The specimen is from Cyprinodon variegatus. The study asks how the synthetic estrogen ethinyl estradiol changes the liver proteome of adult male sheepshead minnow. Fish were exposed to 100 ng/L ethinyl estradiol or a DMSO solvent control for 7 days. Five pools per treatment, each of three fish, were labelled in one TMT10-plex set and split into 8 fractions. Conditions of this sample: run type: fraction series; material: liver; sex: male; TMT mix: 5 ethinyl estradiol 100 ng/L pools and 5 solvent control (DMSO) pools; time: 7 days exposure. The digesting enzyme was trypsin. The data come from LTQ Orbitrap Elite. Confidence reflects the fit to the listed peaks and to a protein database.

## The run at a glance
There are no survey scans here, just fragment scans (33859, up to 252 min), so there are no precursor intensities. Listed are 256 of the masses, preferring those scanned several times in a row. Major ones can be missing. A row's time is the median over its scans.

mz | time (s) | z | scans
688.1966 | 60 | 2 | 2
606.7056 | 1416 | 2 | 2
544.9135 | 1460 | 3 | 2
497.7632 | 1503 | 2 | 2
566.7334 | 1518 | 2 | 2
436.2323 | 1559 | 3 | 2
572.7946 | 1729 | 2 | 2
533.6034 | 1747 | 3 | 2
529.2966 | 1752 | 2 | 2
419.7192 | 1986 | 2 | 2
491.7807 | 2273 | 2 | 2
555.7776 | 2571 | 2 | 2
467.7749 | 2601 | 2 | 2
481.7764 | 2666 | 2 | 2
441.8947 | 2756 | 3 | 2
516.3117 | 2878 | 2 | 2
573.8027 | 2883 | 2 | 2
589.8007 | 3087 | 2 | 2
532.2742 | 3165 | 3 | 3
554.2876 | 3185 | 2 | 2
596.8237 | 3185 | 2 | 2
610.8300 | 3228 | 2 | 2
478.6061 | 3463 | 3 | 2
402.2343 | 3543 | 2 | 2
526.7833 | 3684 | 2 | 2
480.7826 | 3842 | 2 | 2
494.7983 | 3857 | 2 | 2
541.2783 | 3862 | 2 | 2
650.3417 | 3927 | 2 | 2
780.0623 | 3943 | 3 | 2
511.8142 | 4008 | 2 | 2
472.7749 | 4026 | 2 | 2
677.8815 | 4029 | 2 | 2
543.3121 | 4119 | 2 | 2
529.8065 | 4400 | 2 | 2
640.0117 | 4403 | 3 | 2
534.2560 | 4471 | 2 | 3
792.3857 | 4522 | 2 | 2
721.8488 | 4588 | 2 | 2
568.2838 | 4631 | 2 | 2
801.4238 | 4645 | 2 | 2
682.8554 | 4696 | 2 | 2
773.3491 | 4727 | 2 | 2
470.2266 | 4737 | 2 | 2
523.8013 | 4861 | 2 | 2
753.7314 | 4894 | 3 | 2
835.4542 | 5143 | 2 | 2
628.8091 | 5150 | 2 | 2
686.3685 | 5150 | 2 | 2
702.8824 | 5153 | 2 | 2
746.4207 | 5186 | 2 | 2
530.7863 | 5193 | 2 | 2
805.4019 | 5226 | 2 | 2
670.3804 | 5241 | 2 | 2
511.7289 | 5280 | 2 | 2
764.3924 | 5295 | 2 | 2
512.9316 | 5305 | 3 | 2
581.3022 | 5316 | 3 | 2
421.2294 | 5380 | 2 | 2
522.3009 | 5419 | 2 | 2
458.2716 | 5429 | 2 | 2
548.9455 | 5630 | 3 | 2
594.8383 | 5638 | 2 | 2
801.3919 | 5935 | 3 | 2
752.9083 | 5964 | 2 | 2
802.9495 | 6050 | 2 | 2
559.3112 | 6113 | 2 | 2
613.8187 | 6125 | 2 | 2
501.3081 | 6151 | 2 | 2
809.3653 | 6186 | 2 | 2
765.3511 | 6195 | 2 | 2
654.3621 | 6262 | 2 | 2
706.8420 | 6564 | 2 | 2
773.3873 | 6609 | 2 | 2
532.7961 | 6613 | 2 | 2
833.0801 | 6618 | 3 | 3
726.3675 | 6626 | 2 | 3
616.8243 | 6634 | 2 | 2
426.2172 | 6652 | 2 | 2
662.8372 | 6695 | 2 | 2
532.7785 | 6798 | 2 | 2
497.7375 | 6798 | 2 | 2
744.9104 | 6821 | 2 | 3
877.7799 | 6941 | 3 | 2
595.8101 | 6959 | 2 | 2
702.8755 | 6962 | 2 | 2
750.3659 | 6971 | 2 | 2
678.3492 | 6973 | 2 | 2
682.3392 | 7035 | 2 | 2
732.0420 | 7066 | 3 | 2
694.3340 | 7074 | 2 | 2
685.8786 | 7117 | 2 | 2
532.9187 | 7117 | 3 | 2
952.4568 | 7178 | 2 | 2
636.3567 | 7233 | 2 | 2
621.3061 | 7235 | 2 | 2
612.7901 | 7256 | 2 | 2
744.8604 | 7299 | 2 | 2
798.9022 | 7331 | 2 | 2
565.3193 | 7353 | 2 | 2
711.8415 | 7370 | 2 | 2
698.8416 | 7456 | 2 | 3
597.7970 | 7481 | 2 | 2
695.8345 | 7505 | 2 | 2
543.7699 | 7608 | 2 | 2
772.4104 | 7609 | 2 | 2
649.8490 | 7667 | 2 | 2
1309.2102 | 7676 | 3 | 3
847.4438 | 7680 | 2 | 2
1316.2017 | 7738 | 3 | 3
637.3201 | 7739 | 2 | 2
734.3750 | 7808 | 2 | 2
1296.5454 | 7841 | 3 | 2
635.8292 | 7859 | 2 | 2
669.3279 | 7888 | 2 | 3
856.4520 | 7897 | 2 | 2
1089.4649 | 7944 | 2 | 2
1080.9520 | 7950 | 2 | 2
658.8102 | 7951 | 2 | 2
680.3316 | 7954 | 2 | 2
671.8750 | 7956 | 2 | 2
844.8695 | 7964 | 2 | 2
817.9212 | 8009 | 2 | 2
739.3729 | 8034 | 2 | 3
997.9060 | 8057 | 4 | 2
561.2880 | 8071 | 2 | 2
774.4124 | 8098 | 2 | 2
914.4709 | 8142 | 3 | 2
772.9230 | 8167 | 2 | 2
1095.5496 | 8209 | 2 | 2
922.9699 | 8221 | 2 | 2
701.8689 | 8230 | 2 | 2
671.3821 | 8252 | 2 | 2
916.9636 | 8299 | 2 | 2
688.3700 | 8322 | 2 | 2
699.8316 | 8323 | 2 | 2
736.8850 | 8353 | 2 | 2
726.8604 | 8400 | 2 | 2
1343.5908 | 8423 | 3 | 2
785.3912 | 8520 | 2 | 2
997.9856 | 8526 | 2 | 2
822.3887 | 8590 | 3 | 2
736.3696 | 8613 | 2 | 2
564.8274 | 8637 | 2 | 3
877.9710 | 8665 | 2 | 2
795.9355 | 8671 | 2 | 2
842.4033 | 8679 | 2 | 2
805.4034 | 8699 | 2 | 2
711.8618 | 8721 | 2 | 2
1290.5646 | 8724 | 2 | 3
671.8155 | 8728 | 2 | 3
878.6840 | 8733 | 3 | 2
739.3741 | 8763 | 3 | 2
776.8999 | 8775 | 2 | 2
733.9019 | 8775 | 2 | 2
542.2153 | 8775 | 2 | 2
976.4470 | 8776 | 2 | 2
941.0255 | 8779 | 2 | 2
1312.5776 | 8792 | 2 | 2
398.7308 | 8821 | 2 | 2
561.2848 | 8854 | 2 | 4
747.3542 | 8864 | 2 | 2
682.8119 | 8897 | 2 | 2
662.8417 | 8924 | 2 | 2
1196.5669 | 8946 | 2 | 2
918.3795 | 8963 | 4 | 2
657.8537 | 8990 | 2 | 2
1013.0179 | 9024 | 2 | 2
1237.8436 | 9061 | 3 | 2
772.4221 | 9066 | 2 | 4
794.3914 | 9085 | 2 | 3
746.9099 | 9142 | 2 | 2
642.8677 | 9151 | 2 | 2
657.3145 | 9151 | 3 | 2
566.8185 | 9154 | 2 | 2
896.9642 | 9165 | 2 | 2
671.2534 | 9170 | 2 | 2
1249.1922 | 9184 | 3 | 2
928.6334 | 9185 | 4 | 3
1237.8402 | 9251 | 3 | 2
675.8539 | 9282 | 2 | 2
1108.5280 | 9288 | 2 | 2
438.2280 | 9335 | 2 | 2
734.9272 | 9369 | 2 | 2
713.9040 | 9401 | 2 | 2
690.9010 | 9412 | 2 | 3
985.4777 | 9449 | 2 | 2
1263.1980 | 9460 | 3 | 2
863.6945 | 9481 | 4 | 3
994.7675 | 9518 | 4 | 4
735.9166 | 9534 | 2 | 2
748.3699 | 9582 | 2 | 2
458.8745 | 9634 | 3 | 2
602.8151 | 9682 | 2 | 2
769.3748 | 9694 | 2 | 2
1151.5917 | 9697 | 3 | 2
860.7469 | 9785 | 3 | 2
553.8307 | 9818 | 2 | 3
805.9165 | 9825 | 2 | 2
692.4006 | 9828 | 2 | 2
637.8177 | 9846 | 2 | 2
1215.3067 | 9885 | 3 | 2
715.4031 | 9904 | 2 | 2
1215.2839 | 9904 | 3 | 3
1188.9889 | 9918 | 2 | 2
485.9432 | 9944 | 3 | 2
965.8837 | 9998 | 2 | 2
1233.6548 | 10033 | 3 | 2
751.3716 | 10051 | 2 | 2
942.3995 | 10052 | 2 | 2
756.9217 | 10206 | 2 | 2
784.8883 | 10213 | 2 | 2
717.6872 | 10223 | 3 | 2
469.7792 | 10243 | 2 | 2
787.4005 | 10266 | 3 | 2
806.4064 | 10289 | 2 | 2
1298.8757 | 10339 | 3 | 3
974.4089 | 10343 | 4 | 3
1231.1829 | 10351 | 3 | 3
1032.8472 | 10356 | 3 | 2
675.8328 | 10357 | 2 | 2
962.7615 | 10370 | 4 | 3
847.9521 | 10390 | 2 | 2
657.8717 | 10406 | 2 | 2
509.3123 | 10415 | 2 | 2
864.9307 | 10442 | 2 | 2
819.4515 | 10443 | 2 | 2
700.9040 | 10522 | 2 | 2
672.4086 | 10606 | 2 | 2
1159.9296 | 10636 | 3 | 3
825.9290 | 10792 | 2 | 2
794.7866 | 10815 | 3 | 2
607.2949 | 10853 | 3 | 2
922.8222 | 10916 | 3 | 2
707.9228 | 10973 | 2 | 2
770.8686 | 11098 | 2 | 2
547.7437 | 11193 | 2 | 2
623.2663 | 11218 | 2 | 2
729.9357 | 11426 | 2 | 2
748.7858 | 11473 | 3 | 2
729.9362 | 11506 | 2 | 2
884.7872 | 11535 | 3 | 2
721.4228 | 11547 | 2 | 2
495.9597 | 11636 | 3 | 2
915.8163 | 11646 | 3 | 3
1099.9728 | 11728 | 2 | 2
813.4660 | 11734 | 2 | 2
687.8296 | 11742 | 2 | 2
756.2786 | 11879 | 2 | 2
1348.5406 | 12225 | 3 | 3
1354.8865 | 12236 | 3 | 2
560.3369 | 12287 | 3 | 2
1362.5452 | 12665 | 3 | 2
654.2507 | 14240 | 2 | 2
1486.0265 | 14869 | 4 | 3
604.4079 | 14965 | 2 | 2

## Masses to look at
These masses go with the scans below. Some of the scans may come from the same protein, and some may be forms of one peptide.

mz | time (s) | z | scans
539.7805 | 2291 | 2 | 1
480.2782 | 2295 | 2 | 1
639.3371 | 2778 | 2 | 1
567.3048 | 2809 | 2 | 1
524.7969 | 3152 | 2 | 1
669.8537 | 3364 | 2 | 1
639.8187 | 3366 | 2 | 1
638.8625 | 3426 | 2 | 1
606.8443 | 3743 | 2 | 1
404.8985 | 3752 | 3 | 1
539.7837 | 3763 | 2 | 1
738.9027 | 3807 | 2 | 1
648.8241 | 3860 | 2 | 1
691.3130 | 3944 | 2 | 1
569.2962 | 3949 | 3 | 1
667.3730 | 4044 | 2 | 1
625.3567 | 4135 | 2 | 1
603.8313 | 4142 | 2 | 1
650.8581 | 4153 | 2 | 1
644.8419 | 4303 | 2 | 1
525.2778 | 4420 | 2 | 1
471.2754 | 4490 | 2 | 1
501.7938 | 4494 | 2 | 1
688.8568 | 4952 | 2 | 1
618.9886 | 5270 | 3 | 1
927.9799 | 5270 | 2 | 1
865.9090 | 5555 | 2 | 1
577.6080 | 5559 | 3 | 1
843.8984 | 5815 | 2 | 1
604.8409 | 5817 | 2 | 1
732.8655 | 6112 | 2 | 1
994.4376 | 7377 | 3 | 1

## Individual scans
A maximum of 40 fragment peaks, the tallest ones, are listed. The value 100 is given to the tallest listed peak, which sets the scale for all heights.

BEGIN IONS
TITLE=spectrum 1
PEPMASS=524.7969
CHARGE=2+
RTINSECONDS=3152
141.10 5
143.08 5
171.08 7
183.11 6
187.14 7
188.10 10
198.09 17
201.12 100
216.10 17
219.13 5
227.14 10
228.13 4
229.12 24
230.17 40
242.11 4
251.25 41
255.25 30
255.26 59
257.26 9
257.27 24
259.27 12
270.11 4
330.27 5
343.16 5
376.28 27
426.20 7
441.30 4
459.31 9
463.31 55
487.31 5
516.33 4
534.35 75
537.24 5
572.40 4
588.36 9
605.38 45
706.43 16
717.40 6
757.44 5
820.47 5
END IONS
Fragment matches:
376.28	y1 +K[TMT6plex]
463.31	y2 +S
534.35	y3 +A
605.38	y4 +A
706.43	y5 +T
820.47	y6 +N
229.12	b2 +DL
343.16	b3 +N
516.33	y3-H2O
588.36	y4-NH3
426.20	b4-H2O
201.12	a2
143.08	AA internal
188.10	NT-CO internal
198.09	NT-H2O internal
216.10	NT internal
228.13	LN internal
230.17	cleaved tag
Assignment: DLNTAASK[TMT6plex] (prob. 99%)
From: Pyruvate carboxylase (A0A3Q2FYH2)

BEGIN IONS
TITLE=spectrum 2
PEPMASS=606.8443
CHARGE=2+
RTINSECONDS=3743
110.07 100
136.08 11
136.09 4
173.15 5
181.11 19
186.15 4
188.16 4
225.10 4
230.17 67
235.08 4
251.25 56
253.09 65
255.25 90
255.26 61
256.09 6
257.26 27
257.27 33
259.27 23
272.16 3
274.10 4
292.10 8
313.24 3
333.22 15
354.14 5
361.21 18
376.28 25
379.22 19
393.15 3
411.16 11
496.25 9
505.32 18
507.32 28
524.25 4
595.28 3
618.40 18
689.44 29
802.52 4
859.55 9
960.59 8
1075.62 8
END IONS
Fragment matches:
376.28	y1 +K[TMT6plex]
505.32	y2 +E
618.40	y3 +L
689.44	y4 +A
802.52	y5 +I
859.55	y6 +G
960.59	y7 +T
1075.62	y8 +D
253.09	b2 +HD
354.14	b3 +T
411.16	b4 +G
524.25	b5 +I
595.28	b6 +A
235.08	b2-H2O
393.15	b4-H2O
225.10	a2
496.25	a5
256.09	DTG-H2O internal
272.16	TGI internal
274.10	DTG internal
110.07	Imm-H
230.17	cleaved tag
Assignment: HDTGIALEK[TMT6plex] (prob. 99%)
From: Pyruvate carboxylase (A0A3Q2FYH2)

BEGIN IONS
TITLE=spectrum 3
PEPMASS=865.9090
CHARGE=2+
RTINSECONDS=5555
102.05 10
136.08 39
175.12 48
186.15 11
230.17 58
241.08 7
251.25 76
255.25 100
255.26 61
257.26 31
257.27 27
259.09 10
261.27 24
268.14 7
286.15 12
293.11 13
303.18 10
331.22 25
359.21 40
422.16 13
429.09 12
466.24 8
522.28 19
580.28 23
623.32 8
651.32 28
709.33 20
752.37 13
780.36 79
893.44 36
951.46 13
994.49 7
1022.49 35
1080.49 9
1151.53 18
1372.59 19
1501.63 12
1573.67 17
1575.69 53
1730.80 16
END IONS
Fragment matches:
175.12	y1 +R
303.18	y2 +Q
466.24	y3 +Y
580.28	y4 +N
709.33	y5 +E
951.46	y7 +LE
1080.49	y8 +E
359.21	b1 +[TMT6plex]-E
522.28	b2 +Y
651.32	b3 +E
780.36	b4 +E
893.44	b5 +L
1022.49	b6 +E
1151.53	b7 +E
286.15	y2-NH3
331.22	a1
623.32	a3
752.37	a4
994.49	a6
1730.80	p
241.08	EE-H2O internal
259.09	EE internal
293.11	YE internal
422.16	YEE internal
102.05	Imm-E
136.08	Imm-Y
230.17	cleaved tag
Assignment: [TMT6plex]-EYEELEENYQR (prob. 99%)
From: Pyruvate carboxylase (A0A3Q2FYH2)

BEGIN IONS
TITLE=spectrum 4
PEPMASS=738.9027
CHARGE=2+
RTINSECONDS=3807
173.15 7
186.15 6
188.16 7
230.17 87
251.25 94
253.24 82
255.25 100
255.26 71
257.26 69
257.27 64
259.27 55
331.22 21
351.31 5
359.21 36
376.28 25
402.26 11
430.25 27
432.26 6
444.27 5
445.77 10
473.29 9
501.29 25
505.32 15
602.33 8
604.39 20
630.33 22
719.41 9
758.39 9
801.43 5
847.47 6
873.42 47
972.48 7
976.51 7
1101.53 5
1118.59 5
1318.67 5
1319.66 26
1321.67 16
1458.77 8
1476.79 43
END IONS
Fragment matches:
376.28	y1 +K[TMT6plex]
505.32	y2 +E
604.39	y3 +V
719.41	y4 +D
847.47	y5 +Q
976.51	y6 +E
1118.59	y8 +AA
359.21	b1 +[TMT6plex]-E
430.25	b2 +A
501.29	b3 +A
630.33	b4 +E
758.39	b5 +Q
873.42	b6 +D
972.48	b7 +V
1101.53	b8 +E
331.22	a1
402.26	a2
473.29	a3
602.33	a4
1476.79	p
230.17	cleaved tag
Assignment: [TMT6plex]-EAAEQDVEK[TMT6plex] (prob. 99%)
From: 60S ribosomal protein L13 (A0A3Q2DCX1)

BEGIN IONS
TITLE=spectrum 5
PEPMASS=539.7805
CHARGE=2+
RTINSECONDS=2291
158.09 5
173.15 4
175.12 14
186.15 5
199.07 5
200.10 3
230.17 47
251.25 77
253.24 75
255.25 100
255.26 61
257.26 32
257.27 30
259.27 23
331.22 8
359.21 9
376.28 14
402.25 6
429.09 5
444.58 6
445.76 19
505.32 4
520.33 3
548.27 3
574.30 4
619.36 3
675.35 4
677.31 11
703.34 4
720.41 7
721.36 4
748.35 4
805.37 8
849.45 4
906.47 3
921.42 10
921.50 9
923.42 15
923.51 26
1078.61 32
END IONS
Fragment matches:
175.12	y1 +R
402.25	y4 +AGV
548.27	b3 +[TMT6plex]-AC[Carbamidomethyl]S
677.31	b4 +E
748.35	b5 +A
805.37	b6 +G
158.09	y1-NH3
230.17	cleaved tag
Assignment: [TMT6plex]-AC[Carbamidomethyl]SEAGVR (prob. 75%); something unlisted (prob. 25%)
From: Pyruvate carboxylase (A0A3Q2FYH2), if the peptide is right

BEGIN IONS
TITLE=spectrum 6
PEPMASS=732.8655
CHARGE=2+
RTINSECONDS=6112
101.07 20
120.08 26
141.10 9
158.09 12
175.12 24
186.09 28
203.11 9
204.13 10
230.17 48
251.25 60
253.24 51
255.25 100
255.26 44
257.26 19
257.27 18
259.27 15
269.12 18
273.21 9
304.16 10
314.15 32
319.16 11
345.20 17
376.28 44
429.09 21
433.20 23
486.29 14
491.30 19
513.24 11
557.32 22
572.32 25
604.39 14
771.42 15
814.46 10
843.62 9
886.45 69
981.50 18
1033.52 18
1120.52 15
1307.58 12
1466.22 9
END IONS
Fragment matches:
175.12	y1 +R
304.16	y2 +E
433.20	y3 +E
1120.52	y9
345.20	b1 +[TMT6plex]-D
572.32	b3 +LN
158.09	y1-NH3
230.17	cleaved tag
Assignment: [TMT6plex]-DLNMTLDEER (prob. 80%); something unlisted (prob. 20%)
From: Cingulin (A0A3Q2EKF1), if the peptide is right

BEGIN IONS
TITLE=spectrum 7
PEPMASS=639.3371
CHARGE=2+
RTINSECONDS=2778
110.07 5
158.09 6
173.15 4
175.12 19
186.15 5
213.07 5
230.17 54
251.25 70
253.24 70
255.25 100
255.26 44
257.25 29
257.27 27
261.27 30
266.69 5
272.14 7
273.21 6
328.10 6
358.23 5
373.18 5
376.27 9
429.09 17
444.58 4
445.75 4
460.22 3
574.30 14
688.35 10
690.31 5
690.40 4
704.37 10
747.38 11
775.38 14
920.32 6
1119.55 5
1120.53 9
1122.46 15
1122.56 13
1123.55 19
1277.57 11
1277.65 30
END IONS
Fragment matches:
175.12	y1 +R
704.37	y6
358.23	b2 +[TMT6plex]-AG
574.30	b4 +TD
688.35	b5 +N
775.38	b6 +S
158.09	y1-NH3
272.14	y2-NH3
373.18	y3-NH3
273.21	a1
747.38	a6
230.17	cleaved tag
Assignment: [TMT6plex]-AGTDNSITNR (prob. 90%)
From: Transmembrane protein 38B (A0A3Q2ECP9)

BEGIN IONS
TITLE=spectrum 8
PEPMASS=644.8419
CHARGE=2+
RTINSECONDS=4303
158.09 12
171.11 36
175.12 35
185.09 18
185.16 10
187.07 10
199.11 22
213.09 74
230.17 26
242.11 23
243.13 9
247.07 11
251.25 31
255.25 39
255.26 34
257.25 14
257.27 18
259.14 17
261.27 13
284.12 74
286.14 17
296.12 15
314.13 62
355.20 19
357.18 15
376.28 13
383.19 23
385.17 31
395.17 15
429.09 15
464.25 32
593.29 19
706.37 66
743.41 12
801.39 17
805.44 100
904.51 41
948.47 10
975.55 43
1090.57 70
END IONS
Fragment matches:
175.12	y1 +R
464.25	y4 +STT
593.29	y5 +E
706.37	y6 +I
805.44	y7 +V
904.51	y8 +V
975.55	y9 +A
1090.57	y10 +D
199.11	b2 +TP
314.13	b3 +D
385.17	b4 +A
158.09	y1-NH3
259.14	y2-NH3
296.12	b3-H2O
171.11	a2
286.14	a3
357.18	a4
185.09	PD-CO internal
187.07	DA internal
213.09	PD internal
243.13	IE internal
284.12	PDA internal
383.19	PDAV internal
Assignment: TPDAVVIESTTR (prob. 99%)
From: Peroxisomal multifunctional enzyme type 2 (A0A3Q2GPE7)

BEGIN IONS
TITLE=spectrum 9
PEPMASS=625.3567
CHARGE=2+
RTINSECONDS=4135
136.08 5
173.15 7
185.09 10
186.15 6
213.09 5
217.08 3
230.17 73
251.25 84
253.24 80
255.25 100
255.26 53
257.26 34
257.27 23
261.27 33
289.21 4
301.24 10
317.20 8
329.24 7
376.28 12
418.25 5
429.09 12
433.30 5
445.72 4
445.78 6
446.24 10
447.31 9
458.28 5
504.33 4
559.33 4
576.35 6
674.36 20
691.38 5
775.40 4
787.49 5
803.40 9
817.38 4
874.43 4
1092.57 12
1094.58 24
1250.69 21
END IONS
Fragment matches:
376.28	y1 +K[TMT6plex]
447.31	y2 +A
576.35	y3 +E
691.38	y4 +D
317.20	b1 +[TMT6plex]-S
446.24	b2 +E
559.33	b3 +L
674.36	b4 +D
803.40	b5 +E
874.43	b6 +A
289.21	a1
418.25	a2
775.40	a5
230.17	cleaved tag
Assignment: [TMT6plex]-SELDEAK[TMT6plex] (prob. 90%)
From: Cingulin (A0A3Q2EKF1)

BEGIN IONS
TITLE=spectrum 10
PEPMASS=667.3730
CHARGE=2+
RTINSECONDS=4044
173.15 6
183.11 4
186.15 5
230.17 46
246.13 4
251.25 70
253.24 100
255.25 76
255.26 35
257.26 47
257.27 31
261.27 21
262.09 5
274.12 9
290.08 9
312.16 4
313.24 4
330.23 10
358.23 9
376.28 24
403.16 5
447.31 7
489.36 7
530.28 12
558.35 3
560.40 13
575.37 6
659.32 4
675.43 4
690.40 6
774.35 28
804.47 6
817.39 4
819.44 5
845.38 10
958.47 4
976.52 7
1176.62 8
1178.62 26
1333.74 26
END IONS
Fragment matches:
376.28	y1 +K[TMT6plex]
489.36	y2 +L
560.40	y3 +A
675.43	y4 +D
804.47	y5 +E
976.52	y7 +GD
358.23	b1 +[TMT6plex]-Q
530.28	b3 +GD
659.32	b4 +E
774.35	b5 +D
845.38	b6 +A
958.47	b7 +L
330.23	a1
817.39	a6
1333.74	p
230.17	cleaved tag
Assignment: [TMT6plex]-QGDEDALK[TMT6plex] (prob. 99%)
From: Cathepsin L.1 (A0A3Q2D3A3)

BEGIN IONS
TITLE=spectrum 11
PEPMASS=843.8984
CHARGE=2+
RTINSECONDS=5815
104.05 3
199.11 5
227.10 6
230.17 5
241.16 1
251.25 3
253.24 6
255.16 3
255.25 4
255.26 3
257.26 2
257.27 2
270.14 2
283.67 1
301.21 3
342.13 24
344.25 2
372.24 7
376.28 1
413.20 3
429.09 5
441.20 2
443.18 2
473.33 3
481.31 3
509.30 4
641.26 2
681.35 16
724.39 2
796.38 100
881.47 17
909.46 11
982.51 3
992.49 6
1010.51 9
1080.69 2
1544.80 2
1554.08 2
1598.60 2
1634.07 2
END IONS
Fragment matches:
301.21	b1 +[TMT6plex]-A
372.24	b2 +A
509.30	b3 +H
681.35	b5 +GD
796.38	b6 +D
909.46	b7 +I
1010.51	b8 +T
992.49	b8-H2O
344.25	a2
481.31	a3
881.47	a7
982.51	a8
199.11	TP internal
227.10	PE internal
342.13	PED internal
441.20	PEDV internal
443.18	TPED internal
104.05	Imm-M
230.17	cleaved tag
Assignment: [TMT6plex]-AAHGDDITPEDVMS (prob. 99%)
From: Pyruvate carboxylase (A0A3Q2FYH2)

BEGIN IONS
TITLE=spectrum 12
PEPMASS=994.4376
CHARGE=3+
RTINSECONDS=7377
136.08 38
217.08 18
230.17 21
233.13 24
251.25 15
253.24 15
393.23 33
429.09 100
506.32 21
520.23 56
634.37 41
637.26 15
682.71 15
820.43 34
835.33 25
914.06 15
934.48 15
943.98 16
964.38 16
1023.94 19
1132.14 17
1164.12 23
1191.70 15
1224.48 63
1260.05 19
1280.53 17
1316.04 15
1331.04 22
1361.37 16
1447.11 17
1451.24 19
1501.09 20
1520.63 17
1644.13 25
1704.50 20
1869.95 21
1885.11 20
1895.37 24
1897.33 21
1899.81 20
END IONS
Fragment matches:
520.23	y4
835.33	y7 +AED
964.38	y8 +E
1224.48	y10 +PY
393.23	b1 +[TMT6plex]-Y
506.32	b2 +I
634.37	b3 +Q
820.43	b5 +AN[Deamidated]
934.48	b7 +GG
136.08	Imm-Y
230.17	cleaved tag
Assignment: [TMT6plex]-YIQAN[Deamidated]GGIDTEDSYPYEAEDGQC[Carbamidomethyl]R (prob. 90%)
From: Cathepsin L.1 (A0A3Q2D3A3)

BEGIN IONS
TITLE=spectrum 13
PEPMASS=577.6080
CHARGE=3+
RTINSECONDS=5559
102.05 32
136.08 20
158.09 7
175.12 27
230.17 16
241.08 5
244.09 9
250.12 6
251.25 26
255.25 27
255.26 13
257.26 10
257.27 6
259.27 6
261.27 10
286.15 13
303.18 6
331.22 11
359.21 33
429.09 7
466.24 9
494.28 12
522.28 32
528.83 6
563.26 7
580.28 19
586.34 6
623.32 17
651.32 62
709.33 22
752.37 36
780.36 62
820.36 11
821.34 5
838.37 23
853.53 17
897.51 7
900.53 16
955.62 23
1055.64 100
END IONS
The same neutral mass as scan 3, at another charge and at about the same time. Recurring here: scan 3's b2, b3, b4, y1, y2, y3, y4 and y5.
Fragment matches:
175.12	y1 +R
303.18	y2 +Q
466.24	y3 +Y
580.28	y4 +N
709.33	y5 +E
838.37	y6 +E
359.21	b1 +[TMT6plex]-E
522.28	b2 +Y
651.32	b3 +E
780.36	b4 +E
158.09	y1-NH3
286.15	y2-NH3
563.26	y4-NH3
820.36	y6-H2O
821.34	y6-NH3
331.22	a1
494.28	a2
623.32	a3
752.37	a4
244.09	EN internal
102.05	Imm-E
136.08	Imm-Y
230.17	cleaved tag
Assignment: [TMT6plex]-EYEELEENYQR (prob. 99%)
From: Pyruvate carboxylase (A0A3Q2FYH2)

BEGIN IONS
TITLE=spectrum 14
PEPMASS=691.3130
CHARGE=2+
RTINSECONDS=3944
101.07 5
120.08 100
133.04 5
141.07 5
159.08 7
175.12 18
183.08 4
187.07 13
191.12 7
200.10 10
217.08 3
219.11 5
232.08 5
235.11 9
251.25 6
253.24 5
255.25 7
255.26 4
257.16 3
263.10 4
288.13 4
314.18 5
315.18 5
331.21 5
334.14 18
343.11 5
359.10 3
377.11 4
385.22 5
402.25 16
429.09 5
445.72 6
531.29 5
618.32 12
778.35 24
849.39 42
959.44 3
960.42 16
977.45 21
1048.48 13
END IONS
Fragment matches:
175.12	y1 +R
331.21	y3 +GV
402.25	y4 +A
531.29	y5 +E
618.32	y6 +S
778.35	y7 +C[Carbamidomethyl]
849.39	y8 +A
977.45	y9 +Q
1048.48	y10 +A
187.07	b2 +AD
334.14	b3 +F
257.16	y2-NH3
314.18	y3-NH3
385.22	y4-NH3
959.44	y9-H2O
960.42	y9-NH3
159.08	a2
191.12	FA-CO internal
200.10	AQ internal
217.08	SE internal
219.11	FA internal
232.08	AC[Carbamidomethyl] internal
235.11	DF-CO internal
263.10	DF internal
359.10	C[Carbamidomethyl]SE-H2O internal
377.11	C[Carbamidomethyl]SE internal
101.07	Imm-Q
120.08	Imm-F
133.04	Imm-C(cam)
Assignment: ADFAQAC[Carbamidomethyl]SEAGVR (prob. 99%)
From: Pyruvate carboxylase (A0A3Q2FYH2)

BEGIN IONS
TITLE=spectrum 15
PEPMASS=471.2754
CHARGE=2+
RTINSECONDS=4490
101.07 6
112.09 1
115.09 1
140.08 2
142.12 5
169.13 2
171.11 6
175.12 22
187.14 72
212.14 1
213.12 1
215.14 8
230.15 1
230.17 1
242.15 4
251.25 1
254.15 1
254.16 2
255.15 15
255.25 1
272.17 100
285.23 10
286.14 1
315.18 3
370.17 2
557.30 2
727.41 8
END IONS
Fragment matches:
175.12	y1 +R
272.17	y2 +P
557.30	y5 +AVD
727.41	y7 +GI
215.14	b2 +TI
254.16	y2-H2O
255.15	y2-NH3
370.17	y3-NH3
254.15	b3-H2O
187.14	a2
171.11	IG internal
242.15	GIA internal
286.14	AVD internal
112.09	Imm-R-NH3
Assignment: TIGIAVDPR (prob. 98%)
From: 60S ribosomal protein L13 (A0A3Q2DCX1)

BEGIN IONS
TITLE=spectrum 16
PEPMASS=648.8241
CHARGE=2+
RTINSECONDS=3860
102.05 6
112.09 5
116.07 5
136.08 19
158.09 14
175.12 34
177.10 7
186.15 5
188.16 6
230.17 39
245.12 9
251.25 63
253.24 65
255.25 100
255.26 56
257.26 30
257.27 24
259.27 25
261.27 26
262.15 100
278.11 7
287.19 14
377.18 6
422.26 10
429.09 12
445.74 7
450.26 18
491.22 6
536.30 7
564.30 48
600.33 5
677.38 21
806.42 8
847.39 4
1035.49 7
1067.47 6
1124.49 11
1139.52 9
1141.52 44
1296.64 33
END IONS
Fragment matches:
175.12	y1 +R
262.15	y2 +S
377.18	y3 +D
491.22	y4 +N
847.39	y7 +NLE
287.19	b1 +[TMT6plex]-G
450.26	b2 +Y
564.30	b3 +N
677.38	b4 +L
806.42	b5 +E
158.09	y1-NH3
245.12	y2-NH3
422.26	a2
536.30	a3
1296.64	p
102.05	Imm-E
112.09	Imm-R-NH3
136.08	Imm-Y
230.17	cleaved tag
Assignment: [TMT6plex]-GYNLENDSR (prob. 99%)
From: Vitamin K-dependent protein C (A0A3Q2DFD0)

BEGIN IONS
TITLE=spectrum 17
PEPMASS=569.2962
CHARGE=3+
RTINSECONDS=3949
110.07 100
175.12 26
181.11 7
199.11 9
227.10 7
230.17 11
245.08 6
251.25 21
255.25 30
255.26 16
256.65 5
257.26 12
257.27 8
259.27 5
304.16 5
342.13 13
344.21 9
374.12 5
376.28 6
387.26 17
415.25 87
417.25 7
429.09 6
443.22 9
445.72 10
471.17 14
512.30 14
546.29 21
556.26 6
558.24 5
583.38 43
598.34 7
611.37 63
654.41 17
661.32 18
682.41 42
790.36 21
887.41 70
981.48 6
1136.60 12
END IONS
Fragment matches:
175.12	y1 +R
304.16	y2 +E
417.25	y3 +L
546.29	y4 +E
661.32	y5 +D
790.36	y6 +E
887.41	y7 +P
344.21	b2 +[TMT6plex]-GG
415.25	b3 +A
512.30	b4 +P
611.37	b5 +V
682.41	b6 +A
387.26	a3
583.38	a5
654.41	a6
199.11	PE-CO internal
227.10	PE internal
245.08	ED internal
342.13	PED internal
374.12	EDE internal
471.17	PEDE internal
110.07	Imm-H
230.17	cleaved tag
Assignment: [TMT6plex]-GGAPVAHPEDELER (prob. 99%)
From: LIM domain containing preferred translocation partner in lipoma (A0A3Q2E7Q4)

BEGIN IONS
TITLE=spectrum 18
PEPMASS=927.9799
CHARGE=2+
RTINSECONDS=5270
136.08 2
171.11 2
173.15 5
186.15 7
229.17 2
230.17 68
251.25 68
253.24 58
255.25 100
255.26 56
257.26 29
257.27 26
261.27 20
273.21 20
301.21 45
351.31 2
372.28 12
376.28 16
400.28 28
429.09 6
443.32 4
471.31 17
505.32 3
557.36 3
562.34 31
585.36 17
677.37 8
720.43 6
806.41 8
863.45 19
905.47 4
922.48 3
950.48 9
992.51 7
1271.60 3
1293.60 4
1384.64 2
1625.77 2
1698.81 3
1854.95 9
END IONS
Fragment matches:
376.28	y1 +K[TMT6plex]
505.32	y2 +E
562.34	y3 +G
677.37	y4 +D
806.41	y5 +E
992.51	y7 +SV
1384.64	y10 +NYD
301.21	b1 +[TMT6plex]-A
400.28	b2 +V
471.31	b3 +A
585.36	b4 +N
863.45	b6 +YD
950.48	b7 +S
273.21	a1
372.28	a2
443.32	a3
557.36	a4
922.48	a7
1854.95	p
136.08	Imm-Y
230.17	cleaved tag
Assignment: [TMT6plex]-AVANYDSVEDGEK[TMT6plex] (prob. 99%)
From: Peroxisomal multifunctional enzyme type 2 (A0A3Q2GPE7)

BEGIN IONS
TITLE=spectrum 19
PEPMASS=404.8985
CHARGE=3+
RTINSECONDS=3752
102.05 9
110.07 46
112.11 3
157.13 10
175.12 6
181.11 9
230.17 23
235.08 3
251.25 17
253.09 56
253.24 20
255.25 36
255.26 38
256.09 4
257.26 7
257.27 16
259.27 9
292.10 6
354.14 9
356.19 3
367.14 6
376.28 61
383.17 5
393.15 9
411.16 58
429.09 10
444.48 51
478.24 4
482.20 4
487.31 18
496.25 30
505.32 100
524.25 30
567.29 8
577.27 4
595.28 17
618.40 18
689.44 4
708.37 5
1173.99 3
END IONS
Same neutral mass as scan 2, at another charge and at about the same time. The peaks in common include that scan's b3, b4, b5, b6, y1, y2, y3 and y4.
Fragment matches:
376.28	y1 +K[TMT6plex]
505.32	y2 +E
618.40	y3 +L
689.44	y4 +A
253.09	b2 +HD
354.14	b3 +T
411.16	b4 +G
524.25	b5 +I
595.28	b6 +A
708.37	b7 +L
487.31	y2-H2O
235.08	b2-H2O
393.15	b4-H2O
577.27	b6-H2O
383.17	a4
496.25	a5
567.29	a6
102.05	Imm-E
110.07	Imm-H
230.17	cleaved tag
Assignment: HDTGIALEK[TMT6plex] (prob. 99%)
From: Pyruvate carboxylase (A0A3Q2FYH2)

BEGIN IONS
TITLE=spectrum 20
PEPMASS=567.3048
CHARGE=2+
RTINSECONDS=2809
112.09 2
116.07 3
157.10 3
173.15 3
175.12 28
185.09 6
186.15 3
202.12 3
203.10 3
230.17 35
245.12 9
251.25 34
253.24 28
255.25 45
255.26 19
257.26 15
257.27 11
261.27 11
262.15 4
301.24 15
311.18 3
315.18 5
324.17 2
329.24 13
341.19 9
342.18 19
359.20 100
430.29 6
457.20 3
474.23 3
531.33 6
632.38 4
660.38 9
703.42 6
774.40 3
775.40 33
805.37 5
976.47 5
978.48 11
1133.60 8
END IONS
Fragment matches:
175.12	y1 +R
262.15	y2 +S
359.20	y3 +P
474.23	y4 +D
805.37	y7 +TTE
329.24	b1 +[TMT6plex]-V
430.29	b2 +T
531.33	b3 +T
660.38	b4 +E
775.40	b5 +D
245.12	y2-NH3
341.19	y3-H2O
342.18	y3-NH3
457.20	y4-NH3
301.24	a1
632.38	a4
1133.60	p
157.10	PS-CO internal
185.09	PS internal
203.10	TT internal
112.09	Imm-R-NH3
230.17	cleaved tag
Assignment: [TMT6plex]-VTTEDPSR (prob. 99%)
From: Pyruvate carboxylase (A0A3Q2FYH2)

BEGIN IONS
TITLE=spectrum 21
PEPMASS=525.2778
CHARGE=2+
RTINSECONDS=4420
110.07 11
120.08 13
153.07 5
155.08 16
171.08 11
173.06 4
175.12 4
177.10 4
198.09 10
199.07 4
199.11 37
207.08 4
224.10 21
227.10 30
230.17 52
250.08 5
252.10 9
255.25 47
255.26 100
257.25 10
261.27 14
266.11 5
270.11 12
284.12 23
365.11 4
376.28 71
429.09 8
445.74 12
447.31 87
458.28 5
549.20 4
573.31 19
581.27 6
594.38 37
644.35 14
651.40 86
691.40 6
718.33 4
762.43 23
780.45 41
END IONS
Fragment matches:
376.28	y1 +K[TMT6plex]
447.31	y2 +A
594.38	y3 +F
651.40	y4 +G
780.45	y5 +E
173.06	b2 +DG
270.11	b3 +P
762.43	y5-H2O
252.10	b3-H2O
155.08	GP internal
199.11	PE-CO internal
227.10	PE internal
266.11	GPE-H2O internal
284.12	GPE internal
120.08	Imm-F
230.17	cleaved tag
Assignment: DGPEGFAK[TMT6plex] (prob. 99%)
From: Pyruvate carboxylase (A0A3Q2FYH2)

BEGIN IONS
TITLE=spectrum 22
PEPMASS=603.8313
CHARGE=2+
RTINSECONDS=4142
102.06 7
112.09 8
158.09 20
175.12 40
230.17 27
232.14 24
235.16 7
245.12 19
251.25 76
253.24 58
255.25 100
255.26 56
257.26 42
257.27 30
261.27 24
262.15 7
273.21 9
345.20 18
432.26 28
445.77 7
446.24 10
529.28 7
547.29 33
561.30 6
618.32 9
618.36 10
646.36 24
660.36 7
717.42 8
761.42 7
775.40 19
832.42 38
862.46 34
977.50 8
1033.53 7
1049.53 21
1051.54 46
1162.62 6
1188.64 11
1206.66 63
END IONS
Fragment matches:
175.12	y1 +R
262.15	y2 +S
432.26	y4 +GL
561.30	y5 +E
660.36	y6 +V
761.42	y7 +T
862.46	y8 +T
345.20	b1 +[TMT6plex]-D
446.24	b2 +T
547.29	b3 +T
646.36	b4 +V
775.40	b5 +E
832.42	b6 +G
158.09	y1-NH3
245.12	y2-NH3
529.28	b3-H2O
618.36	a4
1206.66	p
102.06	Imm-E
112.09	Imm-R-NH3
230.17	cleaved tag
Assignment: [TMT6plex]-DTTVEGLSR (prob. 99%)
From: enoyl-CoA hydratase (A0A3Q2EJ81)

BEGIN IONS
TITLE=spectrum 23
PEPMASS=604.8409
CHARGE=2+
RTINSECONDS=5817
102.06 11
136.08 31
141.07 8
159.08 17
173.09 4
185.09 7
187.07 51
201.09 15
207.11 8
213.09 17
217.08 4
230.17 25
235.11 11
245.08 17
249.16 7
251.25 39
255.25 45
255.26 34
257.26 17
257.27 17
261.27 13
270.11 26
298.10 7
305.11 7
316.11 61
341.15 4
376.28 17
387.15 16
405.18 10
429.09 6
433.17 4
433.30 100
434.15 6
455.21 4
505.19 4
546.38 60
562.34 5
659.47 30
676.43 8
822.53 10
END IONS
Fragment matches:
376.28	y1 +K[TMT6plex]
433.30	y2 +G
546.38	y3 +I
659.47	y4 +L
822.53	y5 +Y
187.07	b2 +AD
316.11	b3 +E
387.15	b4 +A
298.10	b3-H2O
159.08	a2
173.09	EA-CO internal
201.09	EA internal
207.11	AY-CO internal
217.08	DE-CO internal
235.11	AY internal
245.08	DE internal
102.06	Imm-E
136.08	Imm-Y
230.17	cleaved tag
Assignment: ADEAYLIGK[TMT6plex] (prob. 99%)
From: Pyruvate carboxylase (A0A3Q2FYH2)

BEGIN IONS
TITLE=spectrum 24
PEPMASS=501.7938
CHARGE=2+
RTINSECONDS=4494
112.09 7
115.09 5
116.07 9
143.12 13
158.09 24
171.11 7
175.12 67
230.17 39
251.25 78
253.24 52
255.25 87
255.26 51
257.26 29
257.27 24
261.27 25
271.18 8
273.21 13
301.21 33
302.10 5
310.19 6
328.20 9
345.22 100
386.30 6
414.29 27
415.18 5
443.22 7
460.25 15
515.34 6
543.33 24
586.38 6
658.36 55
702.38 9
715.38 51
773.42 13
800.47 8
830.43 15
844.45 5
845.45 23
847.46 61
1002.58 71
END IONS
Fragment matches:
175.12	y1 +R
345.22	y3 +GL
460.25	y4 +D
702.38	y6 +LE
301.21	b1 +[TMT6plex]-A
414.29	b2 +L
543.33	b3 +E
658.36	b4 +D
715.38	b5 +G
158.09	y1-NH3
271.18	y2-NH3
328.20	y3-NH3
443.22	y4-NH3
273.21	a1
386.30	a2
515.34	a3
1002.58	p
143.12	GL-CO internal
171.11	GL internal
302.10	EDG internal
415.18	LEDG internal
112.09	Imm-R-NH3
230.17	cleaved tag
Assignment: [TMT6plex]-ALEDGLR (prob. 90%)
From: Pyruvate carboxylase (A0A3Q2FYH2)

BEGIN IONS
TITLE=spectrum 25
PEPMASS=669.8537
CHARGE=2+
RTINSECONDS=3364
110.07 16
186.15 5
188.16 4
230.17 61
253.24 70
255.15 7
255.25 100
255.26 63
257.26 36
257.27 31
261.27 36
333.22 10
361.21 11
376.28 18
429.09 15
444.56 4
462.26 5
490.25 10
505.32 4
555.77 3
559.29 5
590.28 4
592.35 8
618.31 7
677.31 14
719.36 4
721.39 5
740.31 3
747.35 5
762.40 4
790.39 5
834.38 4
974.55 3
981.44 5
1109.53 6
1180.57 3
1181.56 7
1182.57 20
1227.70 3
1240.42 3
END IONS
Fragment matches:
376.28	y1 +K[TMT6plex]
505.32	y2 +E
592.35	y3 +S
721.39	y4 +E
361.21	b1 +[TMT6plex]-M
490.25	b2 +E
618.31	b3 +Q
747.35	b4 +E
834.38	b5 +S
333.22	a1
462.26	a2
719.36	a4
230.17	cleaved tag
Assignment: [TMT6plex]-MEQESEK[TMT6plex] (prob. 85%); something unlisted (prob. 15%)
From: ER membrane protein complex subunit 10 (A0A3Q2D4M8)

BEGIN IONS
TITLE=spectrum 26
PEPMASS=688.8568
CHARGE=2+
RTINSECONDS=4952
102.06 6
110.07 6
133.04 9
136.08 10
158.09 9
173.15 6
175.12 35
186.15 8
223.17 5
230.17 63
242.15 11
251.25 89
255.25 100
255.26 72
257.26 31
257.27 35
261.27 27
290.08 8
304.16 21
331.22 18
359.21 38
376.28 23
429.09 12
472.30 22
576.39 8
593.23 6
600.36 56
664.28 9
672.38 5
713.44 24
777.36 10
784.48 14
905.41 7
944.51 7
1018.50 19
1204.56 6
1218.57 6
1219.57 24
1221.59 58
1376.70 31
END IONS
Fragment matches:
175.12	y1 +R
304.16	y2 +E
593.23	y4 +C[Carbamidomethyl]E
664.28	y5 +A
777.36	y6 +L
905.41	y7 +Q
1018.50	y8 +L
359.21	b1 +[TMT6plex]-E
472.30	b2 +L
600.36	b3 +Q
713.44	b4 +L
784.48	b5 +A
944.51	b6 +C[Carbamidomethyl]
158.09	y1-NH3
331.22	a1
1376.70	p
102.06	Imm-E
133.04	Imm-C(cam)
230.17	cleaved tag
Assignment: [TMT6plex]-ELQLAC[Carbamidomethyl]EER (prob. 99%)
From: Cingulin (A0A3Q2EKF1)

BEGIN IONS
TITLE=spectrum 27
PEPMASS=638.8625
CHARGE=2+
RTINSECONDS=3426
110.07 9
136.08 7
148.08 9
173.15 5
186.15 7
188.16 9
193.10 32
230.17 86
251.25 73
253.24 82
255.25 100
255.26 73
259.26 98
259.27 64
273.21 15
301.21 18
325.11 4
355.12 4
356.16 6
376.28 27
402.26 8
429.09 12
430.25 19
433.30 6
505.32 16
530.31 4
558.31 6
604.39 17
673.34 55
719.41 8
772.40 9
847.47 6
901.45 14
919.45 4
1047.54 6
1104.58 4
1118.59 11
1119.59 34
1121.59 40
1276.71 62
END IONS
Against scan 4, this peptide measures about 200.08 Da lighter. The peaks in common include that scan's y1, y2, y3, y4 and y5. Shifted by that mass: scan 4's b3 to 301.21 (b1 here), b4 to 430.25 (b2 here), b5 to 558.31 (b3 here), b6 to 673.34 (b4 here), b7 to 772.40 (b5 here).
Fragment matches:
376.28	y1 +K[TMT6plex]
505.32	y2 +E
604.39	y3 +V
719.41	y4 +D
847.47	y5 +Q
301.21	b1 +[TMT6plex]-A
430.25	b2 +E
558.31	b3 +Q
673.34	b4 +D
772.40	b5 +V
901.45	b6 +E
273.21	a1
402.26	a2
530.31	a3
1276.71	p
230.17	cleaved tag
Assignment: [TMT6plex]-AEQDVEK[TMT6plex] (prob. 99%)
From: 60S ribosomal protein L13 (A0A3Q2DCX1)

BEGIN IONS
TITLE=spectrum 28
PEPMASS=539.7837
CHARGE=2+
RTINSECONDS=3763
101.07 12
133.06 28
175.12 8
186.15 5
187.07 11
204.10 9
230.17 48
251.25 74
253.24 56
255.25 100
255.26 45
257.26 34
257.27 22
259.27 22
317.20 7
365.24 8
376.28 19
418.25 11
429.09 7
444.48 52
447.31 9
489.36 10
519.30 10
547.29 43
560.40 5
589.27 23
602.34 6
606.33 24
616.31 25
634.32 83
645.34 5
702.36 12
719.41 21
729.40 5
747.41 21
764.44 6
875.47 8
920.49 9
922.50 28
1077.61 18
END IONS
Fragment matches:
133.06	y1 +N
204.10	y2 +A
317.20	b1 +[TMT6plex]-S
418.25	b2 +T
547.29	b3 +E
634.32	b4 +S
747.41	b5 +L
875.47	b6 +Q
187.07	y2-NH3
616.31	b4-H2O
729.40	b5-H2O
519.30	a3
606.33	a4
719.41	a5
101.07	Imm-Q
230.17	cleaved tag
Assignment: [TMT6plex]-STESLQAN (prob. 99%)
From: 60S ribosomal protein L13 (A0A3Q2DCX1)

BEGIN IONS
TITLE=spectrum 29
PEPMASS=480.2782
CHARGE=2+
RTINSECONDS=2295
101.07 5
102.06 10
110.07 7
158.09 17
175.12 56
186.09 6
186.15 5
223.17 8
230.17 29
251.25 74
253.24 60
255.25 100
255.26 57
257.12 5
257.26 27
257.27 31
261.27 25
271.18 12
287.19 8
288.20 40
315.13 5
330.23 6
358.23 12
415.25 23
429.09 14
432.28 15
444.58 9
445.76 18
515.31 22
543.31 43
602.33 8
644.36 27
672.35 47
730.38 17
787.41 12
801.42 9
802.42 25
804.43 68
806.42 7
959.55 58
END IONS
Fragment matches:
175.12	y1 +R
288.20	y2 +I
602.33	y5 +GQE
287.19	b1 +[TMT6plex]-G
358.23	b2 +A
415.25	b3 +G
543.31	b4 +Q
672.35	b5 +E
158.09	y1-NH3
271.18	y2-NH3
330.23	a2
515.31	a4
644.36	a5
959.55	p
257.12	AGQ internal
315.13	GQE internal
101.07	Imm-Q
102.06	Imm-E
230.17	cleaved tag
Assignment: [TMT6plex]-GAGQEIR (prob. 90%)
From: Family with sequence similarity 49 member Bb (A0A3Q2FQJ2)

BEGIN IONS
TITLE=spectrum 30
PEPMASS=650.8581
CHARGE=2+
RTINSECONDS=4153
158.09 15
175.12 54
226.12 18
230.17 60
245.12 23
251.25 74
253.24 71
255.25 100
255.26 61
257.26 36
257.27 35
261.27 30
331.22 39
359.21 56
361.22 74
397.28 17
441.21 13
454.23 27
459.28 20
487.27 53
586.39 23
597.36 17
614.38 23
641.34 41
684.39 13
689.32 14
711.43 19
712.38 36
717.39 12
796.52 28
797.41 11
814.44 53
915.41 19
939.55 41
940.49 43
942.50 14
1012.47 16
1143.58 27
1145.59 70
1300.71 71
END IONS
Fragment matches:
175.12	y1 +R
361.22	y3 +VS
717.39	y7
814.44	y8 +P
942.50	y9 +Q
359.21	b1 +[TMT6plex]-E
487.27	b2 +Q
641.34	b4 +PG
712.38	b5 +A
940.49	b7 +LD
158.09	y1-NH3
245.12	y2-NH3
797.41	y8-NH3
331.22	a1
459.28	a2
684.39	a5
1300.71	p
226.12	PGA internal
454.23	PGALD internal
230.17	cleaved tag
Assignment: [TMT6plex]-EQPGALDVSR (prob. 99%)
From: Transmembrane protein 38B (A0A3Q2ECP9)

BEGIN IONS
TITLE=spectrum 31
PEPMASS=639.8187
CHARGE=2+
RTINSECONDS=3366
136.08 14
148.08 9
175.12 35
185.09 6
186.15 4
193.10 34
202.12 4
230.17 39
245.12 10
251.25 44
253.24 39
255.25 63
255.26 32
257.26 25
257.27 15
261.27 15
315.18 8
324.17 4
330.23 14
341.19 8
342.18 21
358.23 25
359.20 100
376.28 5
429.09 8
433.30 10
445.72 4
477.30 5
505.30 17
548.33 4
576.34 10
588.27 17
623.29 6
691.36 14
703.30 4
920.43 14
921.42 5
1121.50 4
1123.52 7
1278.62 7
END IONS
Fragment matches:
175.12	y1 +R
359.20	y3 +PS
588.27	y5 +ND
703.30	y6 +N[Deamidated]
358.23	b1 +[TMT6plex]-Q
505.30	b2 +F
576.34	b3 +A
691.36	b4 +N[Deamidated]
920.43	b6 +ND
245.12	y2-NH3
341.19	y3-H2O
342.18	y3-NH3
330.23	a1
477.30	a2
1278.62	p
185.09	PS internal
230.17	cleaved tag
Assignment: [TMT6plex]-QFAN[Deamidated]NDPSR (prob. 99%)
From: Peroxisomal multifunctional enzyme type 2 (A0A3Q2GPE7)

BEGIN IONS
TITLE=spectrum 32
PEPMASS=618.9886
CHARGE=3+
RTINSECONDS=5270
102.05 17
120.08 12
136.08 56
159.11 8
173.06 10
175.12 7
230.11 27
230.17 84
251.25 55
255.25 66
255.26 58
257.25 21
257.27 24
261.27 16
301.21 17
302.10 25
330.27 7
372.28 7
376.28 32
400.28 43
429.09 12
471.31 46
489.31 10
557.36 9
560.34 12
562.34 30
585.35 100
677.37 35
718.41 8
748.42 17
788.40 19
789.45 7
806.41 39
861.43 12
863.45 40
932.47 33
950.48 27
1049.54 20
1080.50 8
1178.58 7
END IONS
Same neutral mass as scan 18, in a different charge state and at about the same time. Shared peaks include that scan's b3, b4, b6, b7, y1, y3, y4 and y5.
Fragment matches:
376.28	y1 +K[TMT6plex]
562.34	y3 +GE
677.37	y4 +D
806.41	y5 +E
301.21	b1 +[TMT6plex]-A
400.28	b2 +V
471.31	b3 +A
585.35	b4 +N
748.42	b5 +Y
863.45	b6 +D
950.48	b7 +S
1049.54	b8 +V
1178.58	b9 +E
788.40	y5-H2O
932.47	b7-H2O
372.28	a2
557.36	a4
173.06	DG internal
302.10	EDG internal
102.05	Imm-E
136.08	Imm-Y
230.17	cleaved tag
Assignment: [TMT6plex]-AVANYDSVEDGEK[TMT6plex] (prob. 99%)
From: Peroxisomal multifunctional enzyme type 2 (A0A3Q2GPE7)

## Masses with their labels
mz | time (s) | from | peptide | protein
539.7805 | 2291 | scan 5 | [TMT6plex]-AC[Carbamidomethyl]SEAGVR (uncertain) | Pyruvate carboxylase (A0A3Q2FYH2), if the peptide is right
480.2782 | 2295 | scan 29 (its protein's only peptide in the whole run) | [TMT6plex]-GAGQEIR | Family with sequence similarity 49 member Bb (A0A3Q2FQJ2) (rests on one peptide)
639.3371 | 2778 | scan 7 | [TMT6plex]-AGTDNSITNR | Transmembrane protein 38B (A0A3Q2ECP9)
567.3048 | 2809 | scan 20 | [TMT6plex]-VTTEDPSR | Pyruvate carboxylase (A0A3Q2FYH2)
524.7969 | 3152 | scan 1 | DLNTAASK[TMT6plex] | Pyruvate carboxylase (A0A3Q2FYH2)
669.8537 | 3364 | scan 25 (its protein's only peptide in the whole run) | [TMT6plex]-MEQESEK[TMT6plex] | ER membrane protein complex subunit 10 (A0A3Q2D4M8) (rests on one peptide)
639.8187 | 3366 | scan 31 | [TMT6plex]-QFAN[Deamidated]NDPSR | Peroxisomal multifunctional enzyme type 2 (A0A3Q2GPE7)
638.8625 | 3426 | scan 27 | [TMT6plex]-AEQDVEK[TMT6plex] | 60S ribosomal protein L13 (A0A3Q2DCX1)
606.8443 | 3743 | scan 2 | HDTGIALEK[TMT6plex] | Pyruvate carboxylase (A0A3Q2FYH2)
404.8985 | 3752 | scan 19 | HDTGIALEK[TMT6plex] | Pyruvate carboxylase (A0A3Q2FYH2)
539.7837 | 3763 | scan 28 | [TMT6plex]-STESLQAN | 60S ribosomal protein L13 (A0A3Q2DCX1)
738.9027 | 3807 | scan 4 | [TMT6plex]-EAAEQDVEK[TMT6plex] | 60S ribosomal protein L13 (A0A3Q2DCX1)
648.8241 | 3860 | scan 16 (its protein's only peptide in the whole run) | [TMT6plex]-GYNLENDSR | Vitamin K-dependent protein C (A0A3Q2DFD0) (rests on one peptide)
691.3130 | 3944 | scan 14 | ADFAQAC[Carbamidomethyl]SEAGVR | Pyruvate carboxylase (A0A3Q2FYH2)
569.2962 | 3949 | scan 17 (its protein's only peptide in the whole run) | [TMT6plex]-GGAPVAHPEDELER | LIM domain containing preferred translocation partner in lipoma (A0A3Q2E7Q4) (rests on one peptide)
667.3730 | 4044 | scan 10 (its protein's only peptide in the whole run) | [TMT6plex]-QGDEDALK[TMT6plex] | Cathepsin L.1 (A0A3Q2D3A3) (rests on one peptide)
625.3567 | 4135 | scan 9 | [TMT6plex]-SELDEAK[TMT6plex] | Cingulin (A0A3Q2EKF1)
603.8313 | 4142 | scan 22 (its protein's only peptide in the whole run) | [TMT6plex]-DTTVEGLSR | enoyl-CoA hydratase (A0A3Q2EJ81) (rests on one peptide)
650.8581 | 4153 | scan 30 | [TMT6plex]-EQPGALDVSR | Transmembrane protein 38B (A0A3Q2ECP9)
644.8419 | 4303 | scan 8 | TPDAVVIESTTR | Peroxisomal multifunctional enzyme type 2 (A0A3Q2GPE7)
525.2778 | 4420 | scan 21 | DGPEGFAK[TMT6plex] | Pyruvate carboxylase (A0A3Q2FYH2)
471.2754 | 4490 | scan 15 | TIGIAVDPR | 60S ribosomal protein L13 (A0A3Q2DCX1)
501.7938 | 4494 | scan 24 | [TMT6plex]-ALEDGLR | Pyruvate carboxylase (A0A3Q2FYH2)
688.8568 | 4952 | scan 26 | [TMT6plex]-ELQLAC[Carbamidomethyl]EER | Cingulin (A0A3Q2EKF1)
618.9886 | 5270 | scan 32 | [TMT6plex]-AVANYDSVEDGEK[TMT6plex] | Peroxisomal multifunctional enzyme type 2 (A0A3Q2GPE7)
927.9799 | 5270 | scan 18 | [TMT6plex]-AVANYDSVEDGEK[TMT6plex] | Peroxisomal multifunctional enzyme type 2 (A0A3Q2GPE7)
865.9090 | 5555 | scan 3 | [TMT6plex]-EYEELEENYQR | Pyruvate carboxylase (A0A3Q2FYH2)
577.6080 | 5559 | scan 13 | [TMT6plex]-EYEELEENYQR | Pyruvate carboxylase (A0A3Q2FYH2)
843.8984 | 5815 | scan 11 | [TMT6plex]-AAHGDDITPEDVMS | Pyruvate carboxylase (A0A3Q2FYH2)
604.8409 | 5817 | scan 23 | ADEAYLIGK[TMT6plex] | Pyruvate carboxylase (A0A3Q2FYH2)
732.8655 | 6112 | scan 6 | [TMT6plex]-DLNMTLDEER (uncertain) | Cingulin (A0A3Q2EKF1), if the peptide is right
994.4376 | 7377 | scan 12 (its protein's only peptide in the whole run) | [TMT6plex]-YIQAN[Deamidated]GGIDTEDSYPYEAEDGQC[Carbamidomethyl]R | Cathepsin L.1 (A0A3Q2D3A3) (rests on one peptide)

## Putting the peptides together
- Scans 1, 2, 3, 11, 13, 14, 19, 20, 21, 23 and 24: 9 peptides of Pyruvate carboxylase (A0A3Q2FYH2). These scans cover residues 81-89, 126-138, 210-220, 379-386, 436-443, 549-556, 823-831 and 990-1010 of its 1180 residues. Scan 5 may belong here too.
- Scans 4, 15, 27 and 28: 4 peptides of 60S ribosomal protein L13 (A0A3Q2DCX1). These scans cover residues 93-101, 106-113 and 201-209 of its 211 residues.
- Scans 7 and 30: 2 peptides of Transmembrane protein 38B (A0A3Q2ECP9). These scans cover residues 39-48 and 265-274 of its 321 residues.
- Scans 8, 18, 31 and 32: 3 peptides of Peroxisomal multifunctional enzyme type 2 (A0A3Q2GPE7). These scans cover residues 67-79, 489-500 and 548-556 of its 737 residues.
- Scans 9 and 26: 2 peptides of Cingulin (A0A3Q2EKF1). These scans cover residues 796-802 and 917-925 of its 1198 residues. Scan 6 may belong here too.
- Scans 10 and 12: 2 peptides of Cathepsin L.1 (A0A3Q2D3A3). These scans cover residues 193-216 and 234-241 of its 334 residues.